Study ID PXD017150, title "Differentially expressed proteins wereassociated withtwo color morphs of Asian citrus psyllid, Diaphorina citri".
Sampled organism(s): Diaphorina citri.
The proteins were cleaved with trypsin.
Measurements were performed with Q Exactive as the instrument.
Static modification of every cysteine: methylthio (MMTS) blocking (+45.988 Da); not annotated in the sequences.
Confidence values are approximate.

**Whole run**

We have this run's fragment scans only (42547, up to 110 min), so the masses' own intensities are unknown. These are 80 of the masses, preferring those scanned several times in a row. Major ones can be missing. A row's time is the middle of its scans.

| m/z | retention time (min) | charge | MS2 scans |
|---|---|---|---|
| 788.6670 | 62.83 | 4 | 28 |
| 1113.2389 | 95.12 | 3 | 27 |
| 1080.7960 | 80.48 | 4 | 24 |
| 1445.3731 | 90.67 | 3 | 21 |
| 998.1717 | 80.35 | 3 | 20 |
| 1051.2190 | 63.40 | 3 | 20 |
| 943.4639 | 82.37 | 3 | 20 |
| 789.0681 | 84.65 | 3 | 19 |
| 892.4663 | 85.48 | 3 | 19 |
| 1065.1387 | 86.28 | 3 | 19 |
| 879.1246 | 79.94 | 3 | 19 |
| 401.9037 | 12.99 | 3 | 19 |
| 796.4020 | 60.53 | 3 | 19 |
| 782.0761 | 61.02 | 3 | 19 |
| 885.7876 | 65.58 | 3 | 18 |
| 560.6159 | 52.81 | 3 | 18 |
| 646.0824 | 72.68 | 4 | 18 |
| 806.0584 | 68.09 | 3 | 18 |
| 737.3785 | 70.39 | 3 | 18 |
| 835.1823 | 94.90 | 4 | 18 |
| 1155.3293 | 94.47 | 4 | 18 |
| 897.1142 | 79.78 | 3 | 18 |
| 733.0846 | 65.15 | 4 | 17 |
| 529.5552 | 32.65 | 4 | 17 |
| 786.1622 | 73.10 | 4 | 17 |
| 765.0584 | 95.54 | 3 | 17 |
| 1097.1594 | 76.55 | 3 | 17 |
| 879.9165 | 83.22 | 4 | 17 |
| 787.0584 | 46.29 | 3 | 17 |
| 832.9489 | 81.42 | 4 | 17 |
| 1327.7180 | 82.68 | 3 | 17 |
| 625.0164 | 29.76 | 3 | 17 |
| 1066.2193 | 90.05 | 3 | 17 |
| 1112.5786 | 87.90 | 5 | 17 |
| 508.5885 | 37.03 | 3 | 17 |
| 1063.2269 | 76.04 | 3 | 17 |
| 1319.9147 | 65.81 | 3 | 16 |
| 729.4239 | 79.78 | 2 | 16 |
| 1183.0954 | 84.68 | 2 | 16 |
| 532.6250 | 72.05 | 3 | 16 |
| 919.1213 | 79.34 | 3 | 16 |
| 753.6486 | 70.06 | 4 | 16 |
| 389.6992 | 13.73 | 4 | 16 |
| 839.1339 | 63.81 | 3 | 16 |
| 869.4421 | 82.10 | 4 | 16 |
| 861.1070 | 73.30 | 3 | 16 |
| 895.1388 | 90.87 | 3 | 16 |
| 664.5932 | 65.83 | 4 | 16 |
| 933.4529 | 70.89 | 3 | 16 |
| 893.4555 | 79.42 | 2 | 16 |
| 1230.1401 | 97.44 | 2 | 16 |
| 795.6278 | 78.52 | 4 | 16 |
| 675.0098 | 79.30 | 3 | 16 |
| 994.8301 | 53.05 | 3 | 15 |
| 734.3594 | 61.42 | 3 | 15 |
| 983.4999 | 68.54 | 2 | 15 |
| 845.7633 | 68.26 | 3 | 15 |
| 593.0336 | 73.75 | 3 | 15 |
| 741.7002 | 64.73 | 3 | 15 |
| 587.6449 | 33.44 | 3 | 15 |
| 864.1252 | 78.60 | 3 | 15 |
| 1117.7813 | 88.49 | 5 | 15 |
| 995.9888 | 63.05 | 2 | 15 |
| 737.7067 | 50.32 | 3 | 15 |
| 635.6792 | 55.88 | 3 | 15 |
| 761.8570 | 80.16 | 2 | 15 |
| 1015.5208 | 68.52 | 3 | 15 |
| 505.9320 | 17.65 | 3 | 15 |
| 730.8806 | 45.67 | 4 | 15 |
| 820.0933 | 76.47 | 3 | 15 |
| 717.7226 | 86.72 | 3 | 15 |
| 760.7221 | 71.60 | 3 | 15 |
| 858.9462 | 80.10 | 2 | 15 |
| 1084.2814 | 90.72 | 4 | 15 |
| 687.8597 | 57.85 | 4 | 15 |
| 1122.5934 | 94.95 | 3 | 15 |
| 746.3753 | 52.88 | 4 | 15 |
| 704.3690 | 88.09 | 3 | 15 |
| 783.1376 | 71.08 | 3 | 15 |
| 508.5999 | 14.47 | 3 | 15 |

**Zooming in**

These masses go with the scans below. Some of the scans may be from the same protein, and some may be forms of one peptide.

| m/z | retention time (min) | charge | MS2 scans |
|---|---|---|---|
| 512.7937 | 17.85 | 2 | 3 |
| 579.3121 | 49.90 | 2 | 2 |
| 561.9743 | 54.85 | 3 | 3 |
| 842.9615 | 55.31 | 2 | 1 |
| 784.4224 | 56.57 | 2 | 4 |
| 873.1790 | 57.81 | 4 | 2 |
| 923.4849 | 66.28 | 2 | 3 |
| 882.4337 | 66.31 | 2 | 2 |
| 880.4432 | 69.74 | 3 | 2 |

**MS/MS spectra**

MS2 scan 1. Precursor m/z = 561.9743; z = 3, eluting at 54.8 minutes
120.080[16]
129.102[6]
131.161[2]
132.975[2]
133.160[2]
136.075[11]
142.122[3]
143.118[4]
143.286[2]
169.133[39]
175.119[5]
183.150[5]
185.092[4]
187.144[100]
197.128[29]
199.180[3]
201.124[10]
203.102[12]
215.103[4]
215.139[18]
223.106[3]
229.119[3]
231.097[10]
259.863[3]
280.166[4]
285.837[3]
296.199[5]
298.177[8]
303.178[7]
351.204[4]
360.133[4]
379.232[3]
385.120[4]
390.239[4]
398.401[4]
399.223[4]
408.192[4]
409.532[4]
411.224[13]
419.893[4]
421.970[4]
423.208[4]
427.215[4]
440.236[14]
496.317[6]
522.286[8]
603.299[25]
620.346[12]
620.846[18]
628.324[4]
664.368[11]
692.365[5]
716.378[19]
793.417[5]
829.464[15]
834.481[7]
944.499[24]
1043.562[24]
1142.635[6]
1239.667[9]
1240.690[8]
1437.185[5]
Putative IDs: {"TLTEPVVDLLYHQR": "almost certain, 99%"}
Fragment annotation: {"136.075": "immonium Y", "175.119": "y1", "187.144": "a2", "197.128": "b2-H2O", "201.124": "internal DL-CO", "203.102": "internal TE-CO", "215.103": "internal VD", "215.139": "b2", "229.119": "internal DL", "231.097": "internal TE", "296.199": "internal PVV", "298.177": "b3-H2O", "303.178": "y2", "390.239": "internal LLY", "411.224": "internal PVVD", "423.208": "y3-NH3", "427.215": "b4-H2O", "440.236": "y3", "522.286": "y8 2+", "603.299": "y4", "620.346": "y10 2+", "716.378": "y5", "829.464": "y6", "944.499": "y7", "1043.562": "y8", "1142.635": "y9"}

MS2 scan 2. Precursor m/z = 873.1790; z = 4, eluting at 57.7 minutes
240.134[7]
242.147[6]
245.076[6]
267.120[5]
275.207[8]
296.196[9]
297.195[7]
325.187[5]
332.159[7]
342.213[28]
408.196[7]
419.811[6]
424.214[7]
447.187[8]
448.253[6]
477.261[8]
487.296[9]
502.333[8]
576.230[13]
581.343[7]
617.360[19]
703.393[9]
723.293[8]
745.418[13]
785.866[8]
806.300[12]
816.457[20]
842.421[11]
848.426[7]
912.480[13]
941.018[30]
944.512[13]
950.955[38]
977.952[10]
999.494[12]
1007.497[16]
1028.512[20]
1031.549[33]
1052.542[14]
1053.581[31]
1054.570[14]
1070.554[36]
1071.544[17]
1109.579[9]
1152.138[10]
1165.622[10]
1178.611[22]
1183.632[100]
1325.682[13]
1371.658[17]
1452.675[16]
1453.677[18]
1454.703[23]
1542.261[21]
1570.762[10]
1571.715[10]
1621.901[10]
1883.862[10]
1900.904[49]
Putative IDs: unidentified

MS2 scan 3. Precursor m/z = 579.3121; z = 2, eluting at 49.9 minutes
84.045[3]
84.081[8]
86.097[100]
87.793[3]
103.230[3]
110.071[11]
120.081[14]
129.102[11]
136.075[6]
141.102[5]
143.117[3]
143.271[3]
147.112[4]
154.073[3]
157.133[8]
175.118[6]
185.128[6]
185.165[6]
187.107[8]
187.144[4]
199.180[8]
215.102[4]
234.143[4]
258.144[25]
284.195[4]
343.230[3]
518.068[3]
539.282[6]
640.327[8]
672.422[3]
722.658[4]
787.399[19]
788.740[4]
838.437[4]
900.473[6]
Putative IDs: {"SGLIFTTGFSK": "almost certain, 99%"}
Fragment annotation: {"84.081": "immonium K-NH3", "86.097": "immonium L/I", "120.081": "immonium F", "129.102": "y1-H2O", "147.112": "y1", "234.143": "y2", "258.144": "b3", "284.195": "internal GLI", "539.282": "y5", "640.327": "y6", "787.399": "y7", "900.473": "y8"}

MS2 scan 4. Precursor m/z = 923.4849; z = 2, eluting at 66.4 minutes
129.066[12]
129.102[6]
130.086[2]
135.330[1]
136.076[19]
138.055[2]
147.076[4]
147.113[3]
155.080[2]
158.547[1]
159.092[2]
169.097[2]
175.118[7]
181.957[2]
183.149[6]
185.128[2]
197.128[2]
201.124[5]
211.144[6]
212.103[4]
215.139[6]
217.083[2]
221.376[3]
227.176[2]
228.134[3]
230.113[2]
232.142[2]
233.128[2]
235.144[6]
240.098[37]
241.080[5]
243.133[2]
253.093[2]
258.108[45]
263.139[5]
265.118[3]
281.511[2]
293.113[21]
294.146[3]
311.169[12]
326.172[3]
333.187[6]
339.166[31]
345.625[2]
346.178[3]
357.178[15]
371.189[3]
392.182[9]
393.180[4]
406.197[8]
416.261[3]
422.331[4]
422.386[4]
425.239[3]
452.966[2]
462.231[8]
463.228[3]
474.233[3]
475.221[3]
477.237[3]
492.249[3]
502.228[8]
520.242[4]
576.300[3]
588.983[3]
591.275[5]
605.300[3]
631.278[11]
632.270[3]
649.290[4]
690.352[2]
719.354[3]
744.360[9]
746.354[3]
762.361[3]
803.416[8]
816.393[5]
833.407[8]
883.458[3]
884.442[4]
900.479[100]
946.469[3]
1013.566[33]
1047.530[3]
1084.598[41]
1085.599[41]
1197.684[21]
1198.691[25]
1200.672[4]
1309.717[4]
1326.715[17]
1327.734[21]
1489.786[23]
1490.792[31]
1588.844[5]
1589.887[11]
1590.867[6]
Putative IDs: {"EQVYELALPIVEETGR": "almost certain, 99%"}
Fragment annotation: {"136.076": "immonium Y", "175.118": "y1", "183.149": "internal LP-CO", "185.128": "internal LA", "211.144": "internal LP", "215.139": "internal EL-CO", "228.134": "internal QV", "230.113": "a2", "232.142": "y2", "235.144": "internal VY-CO", "240.098": "b2-H2O", "241.080": "b2-NH3", "243.133": "internal EL", "258.108": "b2", "263.139": "internal VY", "265.118": "internal YE-CO", "293.113": "internal YE", "333.187": "y3", "339.166": "b3-H2O", "357.178": "b3", "392.182": "internal VYE", "406.197": "internal YEL", "462.231": "y4", "477.237": "internal YELA", "492.249": "a4", "502.228": "b4-H2O", "520.242": "b4", "591.275": "y5", "631.278": "b5-H2O", "649.290": "b5", "690.352": "y6", "744.360": "b6-H2O", "762.361": "b6", "803.416": "y7", "816.393": "b7-NH3", "833.407": "b7", "883.458": "y8-NH3", "900.479": "y8", "1013.566": "y9", "1084.598": "y10", "1085.599": "y10 iso1", "1197.684": "y11", "1198.691": "y11 iso1", "1309.717": "y12-NH3", "1326.715": "y12", "1489.786": "y13", "1490.792": "y13 iso1", "1588.844": "y14"}

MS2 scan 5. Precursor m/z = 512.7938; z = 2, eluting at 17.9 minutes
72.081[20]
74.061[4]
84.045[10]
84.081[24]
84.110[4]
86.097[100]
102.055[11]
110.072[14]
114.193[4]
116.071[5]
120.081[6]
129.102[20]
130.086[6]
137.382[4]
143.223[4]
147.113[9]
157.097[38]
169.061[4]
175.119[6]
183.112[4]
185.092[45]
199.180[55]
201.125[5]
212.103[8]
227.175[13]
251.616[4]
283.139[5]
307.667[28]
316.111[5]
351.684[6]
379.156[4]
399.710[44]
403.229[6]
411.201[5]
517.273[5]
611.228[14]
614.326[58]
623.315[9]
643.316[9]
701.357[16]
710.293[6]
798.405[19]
Putative IDs: {"LLPSPNAQGK": "almost certain, 99%"}
Fragment annotation: {"84.045": "immonium Q-NH3", "84.081": "immonium K-NH3", "86.097": "immonium L/I", "129.102": "y1-H2O", "130.086": "y1-NH3", "147.113": "y1", "157.097": "internal PS-CO", "185.092": "internal PS", "199.180": "a2", "212.103": "internal PN", "227.175": "b2", "283.139": "internal PNA", "307.667": "y6 2+", "399.710": "y8 2+", "403.229": "y4", "411.201": "internal PNAQ", "517.273": "y5", "614.326": "y6", "701.357": "y7", "798.405": "y8"}

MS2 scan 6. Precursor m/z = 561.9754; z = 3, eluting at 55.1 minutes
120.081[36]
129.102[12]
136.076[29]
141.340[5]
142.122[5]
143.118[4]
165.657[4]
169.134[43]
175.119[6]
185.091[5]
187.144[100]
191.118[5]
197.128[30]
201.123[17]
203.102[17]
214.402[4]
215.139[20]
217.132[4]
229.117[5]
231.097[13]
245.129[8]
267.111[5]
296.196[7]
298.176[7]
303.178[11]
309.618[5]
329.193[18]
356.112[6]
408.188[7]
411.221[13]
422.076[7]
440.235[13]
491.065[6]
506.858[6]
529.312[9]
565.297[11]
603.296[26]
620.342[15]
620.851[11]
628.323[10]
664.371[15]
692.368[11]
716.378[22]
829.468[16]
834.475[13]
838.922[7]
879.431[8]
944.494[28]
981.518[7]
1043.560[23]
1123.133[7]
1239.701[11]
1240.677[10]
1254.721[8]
Same precursor as scan 1 and at about the same time. Recurring here: that scan's y2, y3, y4, y5, y6, y7, y8 and y10 2+.
Putative IDs: {"TLTEPVVDLLYHQR": "almost certain, 99%"}
Fragment annotation: {"136.076": "immonium Y", "175.119": "y1", "187.144": "a2", "197.128": "b2-H2O", "201.123": "internal DL-CO", "203.102": "internal TE-CO", "215.139": "b2", "229.117": "internal DL", "231.097": "internal TE", "296.196": "internal PVV", "298.176": "b3-H2O", "303.178": "y2", "411.221": "internal PVVD", "440.235": "y3", "603.296": "y4", "620.342": "y10 2+", "716.378": "y5", "829.468": "y6", "944.494": "y7", "1043.560": "y8"}

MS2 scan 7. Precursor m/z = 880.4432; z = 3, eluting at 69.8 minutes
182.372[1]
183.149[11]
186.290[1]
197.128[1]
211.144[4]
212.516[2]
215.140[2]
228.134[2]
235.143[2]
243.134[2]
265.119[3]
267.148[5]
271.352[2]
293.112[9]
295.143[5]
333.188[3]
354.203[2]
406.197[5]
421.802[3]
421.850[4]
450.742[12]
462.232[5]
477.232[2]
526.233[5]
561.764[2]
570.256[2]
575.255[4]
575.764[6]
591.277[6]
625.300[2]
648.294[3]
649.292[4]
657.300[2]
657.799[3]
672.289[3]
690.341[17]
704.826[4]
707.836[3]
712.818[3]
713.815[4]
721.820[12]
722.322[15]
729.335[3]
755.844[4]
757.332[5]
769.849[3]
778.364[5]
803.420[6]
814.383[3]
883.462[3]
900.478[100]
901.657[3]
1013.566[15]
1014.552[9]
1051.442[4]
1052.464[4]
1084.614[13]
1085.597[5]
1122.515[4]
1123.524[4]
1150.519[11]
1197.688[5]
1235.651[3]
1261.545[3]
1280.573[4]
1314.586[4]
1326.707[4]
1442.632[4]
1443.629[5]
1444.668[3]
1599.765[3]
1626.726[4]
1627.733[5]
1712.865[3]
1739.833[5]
Compared with scan 4, the neutral mass is about 793.35 Da heavier. Shared peaks include that scan's y5, y6, y7, y8, y9, y10, y11 and y12. Moved by the same mass: scan 4's b2 to 1051.442 (b8 here), b3 to 1150.519 (b9 here), b5 to 1442.632 (b11 here), b7 to 1626.726 (b13 here).
Putative IDs: {"FFNDNREQVYELALPIVEETGR": "almost certain, 99%"}
Fragment annotation: {"183.149": "internal LP-CO", "211.144": "internal LP", "215.140": "internal EL-CO", "228.134": "internal QV", "243.134": "internal EL", "265.119": "internal YE-CO", "267.148": "a2", "293.112": "internal YE", "295.143": "b2", "333.188": "y3", "406.197": "internal YEL", "450.742": "y8 2+", "462.232": "y4", "477.232": "internal YELA", "526.233": "b8 2+", "575.764": "b9 2+", "591.277": "y5", "648.294": "b10-H2O 2+", "657.300": "b10 2+", "657.799": "b10 2+ iso1", "690.341": "y6", "712.818": "b11-H2O 2+", "721.820": "b11 2+", "722.322": "b11 2+ iso1", "769.849": "b12-NH3 2+", "778.364": "b12 2+", "803.420": "y7", "883.462": "y8-NH3", "900.478": "y8", "1013.566": "y9", "1051.442": "b8", "1084.614": "y10", "1150.519": "b9", "1197.688": "y11", "1326.707": "y12", "1442.632": "b11", "1443.629": "b11 iso1", "1626.726": "b13", "1627.733": "b13 iso1", "1739.833": "b14"}

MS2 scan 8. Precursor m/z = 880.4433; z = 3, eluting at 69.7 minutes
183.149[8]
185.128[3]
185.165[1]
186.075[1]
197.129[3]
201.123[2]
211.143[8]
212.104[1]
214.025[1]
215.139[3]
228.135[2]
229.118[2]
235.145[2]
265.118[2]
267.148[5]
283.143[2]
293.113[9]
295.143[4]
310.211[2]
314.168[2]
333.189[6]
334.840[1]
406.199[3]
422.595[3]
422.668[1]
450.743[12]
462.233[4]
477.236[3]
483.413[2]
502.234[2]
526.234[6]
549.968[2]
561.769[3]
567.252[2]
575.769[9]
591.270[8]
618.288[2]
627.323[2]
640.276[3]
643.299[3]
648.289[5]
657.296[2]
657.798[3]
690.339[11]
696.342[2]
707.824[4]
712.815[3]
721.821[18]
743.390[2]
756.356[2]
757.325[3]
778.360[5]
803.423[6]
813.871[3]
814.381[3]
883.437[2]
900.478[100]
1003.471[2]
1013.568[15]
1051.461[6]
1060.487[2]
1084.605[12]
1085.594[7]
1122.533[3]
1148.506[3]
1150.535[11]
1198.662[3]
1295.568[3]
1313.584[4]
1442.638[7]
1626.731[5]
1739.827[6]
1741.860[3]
The same precursor as scan 7 and at about the same time. Recurring here: scan 7's y4, y5, y6, y7, y8, y8 2+, y9 and y10.
Putative IDs: {"FFNDNREQVYELALPIVEETGR": "almost certain, 99%"}
Fragment annotation: {"183.149": "internal LP-CO", "185.128": "internal LA", "201.123": "internal VE-CO", "211.143": "internal LP", "228.135": "internal QV", "229.118": "internal VE", "265.118": "internal YE-CO", "267.148": "a2", "293.113": "internal YE", "295.143": "b2", "310.211": "internal PIV", "333.189": "y3", "406.199": "internal YEL", "450.743": "y8 2+", "462.233": "y4", "477.236": "internal YELA", "526.234": "b8 2+", "567.252": "b9-NH3 2+", "575.769": "b9 2+", "591.270": "y5", "648.289": "b10-H2O 2+", "657.296": "b10 2+", "657.798": "b10 2+ iso1", "690.339": "y6", "712.815": "b11-H2O 2+", "721.821": "b11 2+", "778.360": "b12 2+", "803.423": "y7", "813.871": "b13 2+", "883.437": "y8-NH3", "900.478": "y8", "1013.568": "y9", "1051.461": "b8", "1084.605": "y10", "1122.533": "a9", "1150.535": "b9", "1295.568": "b10-H2O", "1313.584": "b10", "1442.638": "b11", "1626.731": "b13", "1739.827": "b14"}

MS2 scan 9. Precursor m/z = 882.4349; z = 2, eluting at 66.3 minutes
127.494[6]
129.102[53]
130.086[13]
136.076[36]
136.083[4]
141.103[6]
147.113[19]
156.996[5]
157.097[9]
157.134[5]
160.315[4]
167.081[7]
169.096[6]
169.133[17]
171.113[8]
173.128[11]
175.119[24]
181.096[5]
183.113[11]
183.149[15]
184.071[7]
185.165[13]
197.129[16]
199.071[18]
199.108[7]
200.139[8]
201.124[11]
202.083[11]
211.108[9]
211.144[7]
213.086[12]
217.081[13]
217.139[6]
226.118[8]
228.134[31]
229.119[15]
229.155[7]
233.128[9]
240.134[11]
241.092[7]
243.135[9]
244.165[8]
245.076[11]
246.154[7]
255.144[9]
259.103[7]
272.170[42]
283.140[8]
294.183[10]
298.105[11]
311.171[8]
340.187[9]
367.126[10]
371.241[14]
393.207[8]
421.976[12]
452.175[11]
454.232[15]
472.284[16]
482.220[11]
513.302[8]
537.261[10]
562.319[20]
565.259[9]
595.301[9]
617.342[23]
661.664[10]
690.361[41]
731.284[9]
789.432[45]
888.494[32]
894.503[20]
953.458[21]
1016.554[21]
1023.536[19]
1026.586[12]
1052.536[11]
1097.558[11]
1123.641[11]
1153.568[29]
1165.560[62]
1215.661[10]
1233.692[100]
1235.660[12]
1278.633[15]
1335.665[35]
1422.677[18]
Putative IDs: {"LNNSGLCQVVSMTVPR": "almost certain, 99%"}
Fragment annotation: {"175.119": "y1", "200.139": "a2", "211.108": "b2-NH3", "228.134": "b2", "241.092": "internal NSG-H2O", "255.144": "y2-NH3", "259.103": "internal NSG", "272.170": "y2", "371.241": "y3", "472.284": "y4", "690.361": "y6", "731.284": "b7-NH3", "789.432": "y7", "888.494": "y8", "1016.554": "y9", "1165.560": "y10", "1278.633": "y11", "1335.665": "y12", "1422.677": "y13"}

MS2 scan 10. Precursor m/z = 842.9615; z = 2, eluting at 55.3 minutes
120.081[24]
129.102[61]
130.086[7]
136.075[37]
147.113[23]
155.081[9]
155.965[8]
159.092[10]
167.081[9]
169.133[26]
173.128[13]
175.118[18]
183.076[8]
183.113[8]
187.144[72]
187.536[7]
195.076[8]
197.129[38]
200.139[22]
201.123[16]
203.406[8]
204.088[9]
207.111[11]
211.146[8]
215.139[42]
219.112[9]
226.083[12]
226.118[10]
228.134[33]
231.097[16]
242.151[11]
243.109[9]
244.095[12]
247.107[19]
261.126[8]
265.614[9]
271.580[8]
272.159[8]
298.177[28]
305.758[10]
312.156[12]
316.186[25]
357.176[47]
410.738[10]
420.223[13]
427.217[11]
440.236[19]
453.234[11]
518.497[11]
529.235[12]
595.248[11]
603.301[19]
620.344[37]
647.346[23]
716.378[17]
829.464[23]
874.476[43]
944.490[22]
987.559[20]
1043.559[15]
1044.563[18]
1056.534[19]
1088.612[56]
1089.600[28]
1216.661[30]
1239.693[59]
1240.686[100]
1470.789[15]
Putative IDs: {"TLTEPVVDLLYHQR picked at isotope +1": "almost certain, 99%"}
Fragment annotation: {"136.075": "immonium Y", "175.118": "y1", "187.144": "a2", "197.129": "b2-H2O", "215.139": "b2", "298.177": "b3-H2O", "316.186": "b3", "427.217": "b4-H2O", "440.236": "y3", "603.301": "y4", "620.344": "y10 2+", "716.378": "y5", "829.464": "y6", "944.490": "y7", "1043.559": "y8", "1044.563": "y8 iso1", "1239.693": "y10", "1240.686": "y10 iso1"}

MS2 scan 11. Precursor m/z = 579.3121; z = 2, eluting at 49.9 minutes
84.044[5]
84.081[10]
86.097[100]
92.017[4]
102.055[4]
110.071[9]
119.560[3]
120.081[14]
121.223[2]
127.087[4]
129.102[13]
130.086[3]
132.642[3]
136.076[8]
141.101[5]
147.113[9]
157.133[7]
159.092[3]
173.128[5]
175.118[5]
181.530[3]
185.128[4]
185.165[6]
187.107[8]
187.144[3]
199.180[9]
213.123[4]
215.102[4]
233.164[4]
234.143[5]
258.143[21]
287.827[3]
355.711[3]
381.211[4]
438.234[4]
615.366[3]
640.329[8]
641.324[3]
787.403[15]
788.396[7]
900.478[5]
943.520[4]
The same precursor as scan 3 and at about the same time. Recurring here: that scan's b3, y1, y2, y6, y7 and y8.
Putative IDs: {"SGLIFTTGFSK": "almost certain, 99%"}
Fragment annotation: {"84.081": "immonium K-NH3", "86.097": "immonium L/I", "120.081": "immonium F", "129.102": "y1-H2O", "130.086": "y1-NH3", "147.113": "y1", "234.143": "y2", "258.143": "b3", "381.211": "y3", "438.234": "y4", "640.329": "y6", "787.403": "y7", "900.478": "y8"}

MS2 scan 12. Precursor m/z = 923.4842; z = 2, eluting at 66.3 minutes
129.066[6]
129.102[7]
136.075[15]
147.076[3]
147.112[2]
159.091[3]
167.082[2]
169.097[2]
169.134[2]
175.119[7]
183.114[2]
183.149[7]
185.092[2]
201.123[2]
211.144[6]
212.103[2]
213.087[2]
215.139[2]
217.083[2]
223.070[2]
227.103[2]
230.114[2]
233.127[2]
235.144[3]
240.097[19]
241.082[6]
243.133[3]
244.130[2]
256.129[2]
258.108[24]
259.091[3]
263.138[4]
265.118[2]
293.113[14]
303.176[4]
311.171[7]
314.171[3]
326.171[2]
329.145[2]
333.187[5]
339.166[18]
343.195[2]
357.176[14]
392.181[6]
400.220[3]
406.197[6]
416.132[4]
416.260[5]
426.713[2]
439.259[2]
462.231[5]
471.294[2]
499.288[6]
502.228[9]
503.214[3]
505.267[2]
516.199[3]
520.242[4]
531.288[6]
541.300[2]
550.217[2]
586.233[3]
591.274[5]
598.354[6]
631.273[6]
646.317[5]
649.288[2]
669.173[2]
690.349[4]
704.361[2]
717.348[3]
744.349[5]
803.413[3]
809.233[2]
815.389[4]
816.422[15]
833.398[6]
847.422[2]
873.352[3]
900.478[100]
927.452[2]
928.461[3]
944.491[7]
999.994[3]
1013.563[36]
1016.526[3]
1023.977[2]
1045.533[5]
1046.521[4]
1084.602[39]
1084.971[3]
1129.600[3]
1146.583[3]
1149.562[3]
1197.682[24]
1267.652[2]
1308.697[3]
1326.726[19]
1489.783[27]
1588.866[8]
The same precursor as scan 4 and at about the same time. The peaks in common include scan 4's y7, y8, y9, y10, y11, y12, y13 and y14.
Putative IDs: {"EQVYELALPIVEETGR": "almost certain, 99%"}
Fragment annotation: {"136.075": "immonium Y", "175.119": "y1", "183.149": "internal LP-CO", "211.144": "internal LP", "215.139": "internal EL-CO", "230.114": "a2", "235.144": "internal VY-CO", "240.097": "b2-H2O", "241.082": "b2-NH3", "243.133": "internal EL", "258.108": "b2", "259.091": "internal EE", "263.138": "internal VY", "265.118": "internal YE-CO", "293.113": "internal YE", "314.171": "internal ELA", "333.187": "y3", "339.166": "b3-H2O", "357.176": "b3", "392.181": "internal VYE", "406.197": "internal YEL", "462.231": "y4", "502.228": "b4-H2O", "503.214": "b4-NH3", "505.267": "internal VYEL", "520.242": "b4", "591.274": "y5", "631.273": "b5-H2O", "649.288": "b5", "690.349": "y6", "744.349": "b6-H2O", "803.413": "y7", "815.389": "b7-H2O", "833.398": "b7", "900.478": "y8", "928.461": "b8-H2O", "1013.563": "y9", "1084.602": "y10", "1197.682": "y11", "1308.697": "y12-H2O", "1326.726": "y12", "1489.783": "y13", "1588.866": "y14"}

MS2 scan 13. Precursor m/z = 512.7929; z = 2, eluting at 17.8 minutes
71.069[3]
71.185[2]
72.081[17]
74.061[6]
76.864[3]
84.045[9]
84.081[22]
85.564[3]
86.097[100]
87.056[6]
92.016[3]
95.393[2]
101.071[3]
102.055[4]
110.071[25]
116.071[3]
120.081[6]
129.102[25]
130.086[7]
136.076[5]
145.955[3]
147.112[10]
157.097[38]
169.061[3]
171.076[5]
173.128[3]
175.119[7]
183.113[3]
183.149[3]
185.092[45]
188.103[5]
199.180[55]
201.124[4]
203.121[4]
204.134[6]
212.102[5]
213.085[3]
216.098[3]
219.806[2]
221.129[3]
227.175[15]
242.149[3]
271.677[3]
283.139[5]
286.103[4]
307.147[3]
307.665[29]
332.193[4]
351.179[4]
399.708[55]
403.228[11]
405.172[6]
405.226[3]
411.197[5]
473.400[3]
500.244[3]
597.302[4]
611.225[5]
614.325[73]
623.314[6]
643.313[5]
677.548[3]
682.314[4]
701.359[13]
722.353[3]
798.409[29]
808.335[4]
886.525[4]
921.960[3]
The same precursor as scan 5 and at about the same time. The peaks in common include that scan's b2, y1, y4, y6, y6 2+, y7, y8 and y8 2+.
Putative IDs: {"LLPSPNAQGK": "almost certain, 99%"}
Fragment annotation: {"84.045": "immonium Q-NH3", "84.081": "immonium K-NH3", "86.097": "immonium L/I", "87.056": "immonium N", "101.071": "immonium Q", "129.102": "y1-H2O", "130.086": "y1-NH3", "147.112": "y1", "157.097": "internal PS-CO", "185.092": "internal PS", "199.180": "a2", "204.134": "y2", "212.102": "internal PN", "227.175": "b2", "283.139": "internal PNA", "307.665": "y6 2+", "332.193": "y3", "351.179": "y7 2+", "399.708": "y8 2+", "403.228": "y4", "411.197": "internal PNAQ", "500.244": "y5-NH3", "597.302": "y6-NH3", "614.325": "y6", "701.359": "y7", "798.409": "y8"}

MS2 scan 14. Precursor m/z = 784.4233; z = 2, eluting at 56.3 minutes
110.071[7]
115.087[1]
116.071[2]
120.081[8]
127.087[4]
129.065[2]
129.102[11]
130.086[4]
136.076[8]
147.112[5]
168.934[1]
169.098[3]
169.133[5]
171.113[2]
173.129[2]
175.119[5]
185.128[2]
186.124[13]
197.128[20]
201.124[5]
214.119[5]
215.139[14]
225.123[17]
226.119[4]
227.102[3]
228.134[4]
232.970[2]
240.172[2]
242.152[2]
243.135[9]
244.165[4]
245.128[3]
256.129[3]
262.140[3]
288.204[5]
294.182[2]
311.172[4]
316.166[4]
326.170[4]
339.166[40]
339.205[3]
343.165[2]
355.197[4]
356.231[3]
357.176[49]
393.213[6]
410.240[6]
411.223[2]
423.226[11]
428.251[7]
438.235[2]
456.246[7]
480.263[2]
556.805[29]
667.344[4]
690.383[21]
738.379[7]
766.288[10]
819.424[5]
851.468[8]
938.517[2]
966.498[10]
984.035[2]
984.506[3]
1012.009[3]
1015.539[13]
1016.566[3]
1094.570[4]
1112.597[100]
Putative IDs: {"EINVPPVEPFAIDK": "almost certain, 99%"}
Fragment annotation: {"120.081": "immonium F", "129.102": "y1-H2O", "130.086": "y1-NH3", "147.112": "y1", "169.133": "internal VP-CO", "185.128": "internal AI", "186.124": "internal NV-CO", "197.128": "internal VP", "214.119": "internal NV", "215.139": "a2", "225.123": "b2-H2O", "227.102": "internal EP", "228.134": "internal IN", "243.135": "b2", "245.128": "internal PF", "262.140": "y2", "294.182": "internal VPP", "311.172": "internal NVP", "316.166": "internal PFA", "326.170": "internal PVE", "339.166": "b3-H2O", "357.176": "b3", "423.226": "internal PPVE", "428.251": "y4-H2O", "438.235": "b4-H2O", "456.246": "b4", "556.805": "y10 2+", "667.344": "internal PPVEPF", "690.383": "y6", "819.424": "y7", "1015.539": "y9", "1112.597": "y10"}

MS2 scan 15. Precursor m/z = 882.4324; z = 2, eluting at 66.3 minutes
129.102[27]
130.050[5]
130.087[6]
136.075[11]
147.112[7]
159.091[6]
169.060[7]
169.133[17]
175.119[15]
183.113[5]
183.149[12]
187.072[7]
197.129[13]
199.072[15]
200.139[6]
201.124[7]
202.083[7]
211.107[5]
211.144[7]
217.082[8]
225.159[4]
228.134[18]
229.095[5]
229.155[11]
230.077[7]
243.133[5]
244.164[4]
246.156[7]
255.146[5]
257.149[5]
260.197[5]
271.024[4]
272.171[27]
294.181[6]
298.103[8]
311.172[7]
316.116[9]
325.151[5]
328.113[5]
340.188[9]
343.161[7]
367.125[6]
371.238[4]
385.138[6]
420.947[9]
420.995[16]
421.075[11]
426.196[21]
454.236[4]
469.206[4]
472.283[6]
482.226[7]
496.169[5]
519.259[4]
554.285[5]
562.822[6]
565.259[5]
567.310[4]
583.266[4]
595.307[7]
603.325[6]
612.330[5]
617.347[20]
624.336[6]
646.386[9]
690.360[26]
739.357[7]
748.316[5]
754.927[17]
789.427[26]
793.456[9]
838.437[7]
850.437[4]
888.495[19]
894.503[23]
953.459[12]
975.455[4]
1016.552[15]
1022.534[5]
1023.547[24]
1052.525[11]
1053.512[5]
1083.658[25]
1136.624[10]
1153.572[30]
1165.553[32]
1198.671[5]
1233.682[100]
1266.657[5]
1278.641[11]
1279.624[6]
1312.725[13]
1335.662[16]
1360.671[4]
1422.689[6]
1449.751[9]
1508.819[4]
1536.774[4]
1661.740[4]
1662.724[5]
Same precursor as scan 9 and at about the same time. Recurring here: scan 9's y6, y7, y8, y9, y10, y11, y12 and y13.
Putative IDs: {"LNNSGLCQVVSMTVPR": "almost certain, 99%"}
Fragment annotation: {"175.119": "y1", "200.139": "a2", "211.107": "b2-NH3", "228.134": "b2", "255.146": "y2-NH3", "272.171": "y2", "325.151": "b3-NH3", "371.238": "y3", "469.206": "b5-NH3", "472.283": "y4", "603.325": "y5", "690.360": "y6", "748.316": "b7", "789.427": "y7", "888.495": "y8", "1016.552": "y9", "1165.553": "y10", "1278.641": "y11", "1335.662": "y12", "1422.689": "y13"}

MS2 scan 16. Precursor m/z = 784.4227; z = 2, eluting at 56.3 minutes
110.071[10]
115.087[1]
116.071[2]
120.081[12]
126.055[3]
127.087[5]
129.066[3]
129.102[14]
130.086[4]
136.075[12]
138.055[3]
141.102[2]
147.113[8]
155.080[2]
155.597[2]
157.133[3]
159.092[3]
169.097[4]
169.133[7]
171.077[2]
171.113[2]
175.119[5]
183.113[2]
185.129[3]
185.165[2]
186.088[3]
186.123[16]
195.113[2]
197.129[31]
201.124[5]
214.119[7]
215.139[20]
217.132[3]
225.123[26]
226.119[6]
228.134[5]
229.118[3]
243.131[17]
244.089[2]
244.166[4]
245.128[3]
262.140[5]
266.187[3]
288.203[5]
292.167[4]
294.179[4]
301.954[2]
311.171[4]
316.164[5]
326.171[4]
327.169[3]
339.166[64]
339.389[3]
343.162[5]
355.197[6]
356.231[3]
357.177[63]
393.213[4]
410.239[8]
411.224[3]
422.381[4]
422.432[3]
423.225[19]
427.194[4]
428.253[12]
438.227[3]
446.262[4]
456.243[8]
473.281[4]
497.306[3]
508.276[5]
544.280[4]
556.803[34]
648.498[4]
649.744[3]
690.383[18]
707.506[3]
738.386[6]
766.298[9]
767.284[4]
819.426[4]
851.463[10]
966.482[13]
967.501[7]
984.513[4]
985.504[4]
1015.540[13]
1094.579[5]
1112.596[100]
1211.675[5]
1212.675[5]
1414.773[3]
Same precursor as scan 14 and at about the same time. Recurring here: scan 14's b4, y1, y2, y6, y7, y9, y10 and y10 2+.
Putative IDs: {"EINVPPVEPFAIDK": "almost certain, 99%"}
Fragment annotation: {"120.081": "immonium F", "129.102": "y1-H2O", "130.086": "y1-NH3", "147.113": "y1", "157.133": "internal AI-CO", "169.133": "internal VP-CO", "185.129": "internal AI", "186.123": "internal NV-CO", "195.113": "internal PP", "197.129": "internal VP", "201.124": "internal VE-CO", "214.119": "internal NV", "215.139": "a2", "217.132": "internal PF-CO", "225.123": "b2-H2O", "228.134": "internal IN", "229.118": "internal VE", "243.131": "b2", "245.128": "internal PF", "262.140": "y2", "294.179": "internal VPP", "311.171": "internal NVP", "316.164": "internal PFA", "326.171": "internal PVE", "339.166": "b3-H2O", "357.177": "b3", "423.225": "internal PPVE", "428.253": "y4-H2O", "446.262": "y4", "456.243": "b4", "508.276": "y9 2+", "544.280": "internal PFAID", "556.803": "y10 2+", "690.383": "y6", "819.426": "y7", "1015.540": "y9", "1094.579": "y10-H2O", "1112.596": "y10", "1211.675": "y11", "1212.675": "y11 iso1"}

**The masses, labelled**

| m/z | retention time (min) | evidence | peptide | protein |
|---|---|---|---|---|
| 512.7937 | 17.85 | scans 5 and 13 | LLPSPNAQGK | Uncharacterized protein LOC103517165 (A0A1S3DGB2) |
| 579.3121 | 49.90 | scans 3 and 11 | SGLIFTTGFSK | Coronin (A0A3Q0JIK0) |
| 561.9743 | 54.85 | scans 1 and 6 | TLTEPVVDLLYHQR | Coronin (A0A3Q0JIK0) |
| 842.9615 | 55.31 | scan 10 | TLTEPVVDLLYHQR picked at isotope +1 | Coronin (A0A3Q0JIK0) |
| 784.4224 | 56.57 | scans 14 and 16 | EINVPPVEPFAIDK | Uncharacterized protein LOC103517165 (A0A1S3DGB2) |
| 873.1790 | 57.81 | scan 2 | unlabelled | - |
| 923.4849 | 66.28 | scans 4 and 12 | EQVYELALPIVEETGR | Uncharacterized protein LOC103517165 (A0A1S3DGB2) |
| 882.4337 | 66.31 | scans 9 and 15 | LNNSGLCQVVSMTVPR | Coronin (A0A3Q0JIK0) |
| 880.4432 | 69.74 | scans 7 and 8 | FFNDNREQVYELALPIVEETGR | Uncharacterized protein LOC103517165 (A0A1S3DGB2) |

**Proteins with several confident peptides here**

- Scans 1, 3, 6, 9, 10, 11 and 15: 3 peptides of Coronin (LOC103519188, A0A3Q0JIK0). These scans cover residues 62-75, 171-181 and 280-295 of its 351 residues.
- Scans 4, 5, 7, 8, 12, 13, 14 and 16: 4 peptides of Uncharacterized protein LOC103517165 (LOC103517165, A0A1S3DGB2). These scans cover residues 61-74, 191-200 and 211-232 of its 253 residues.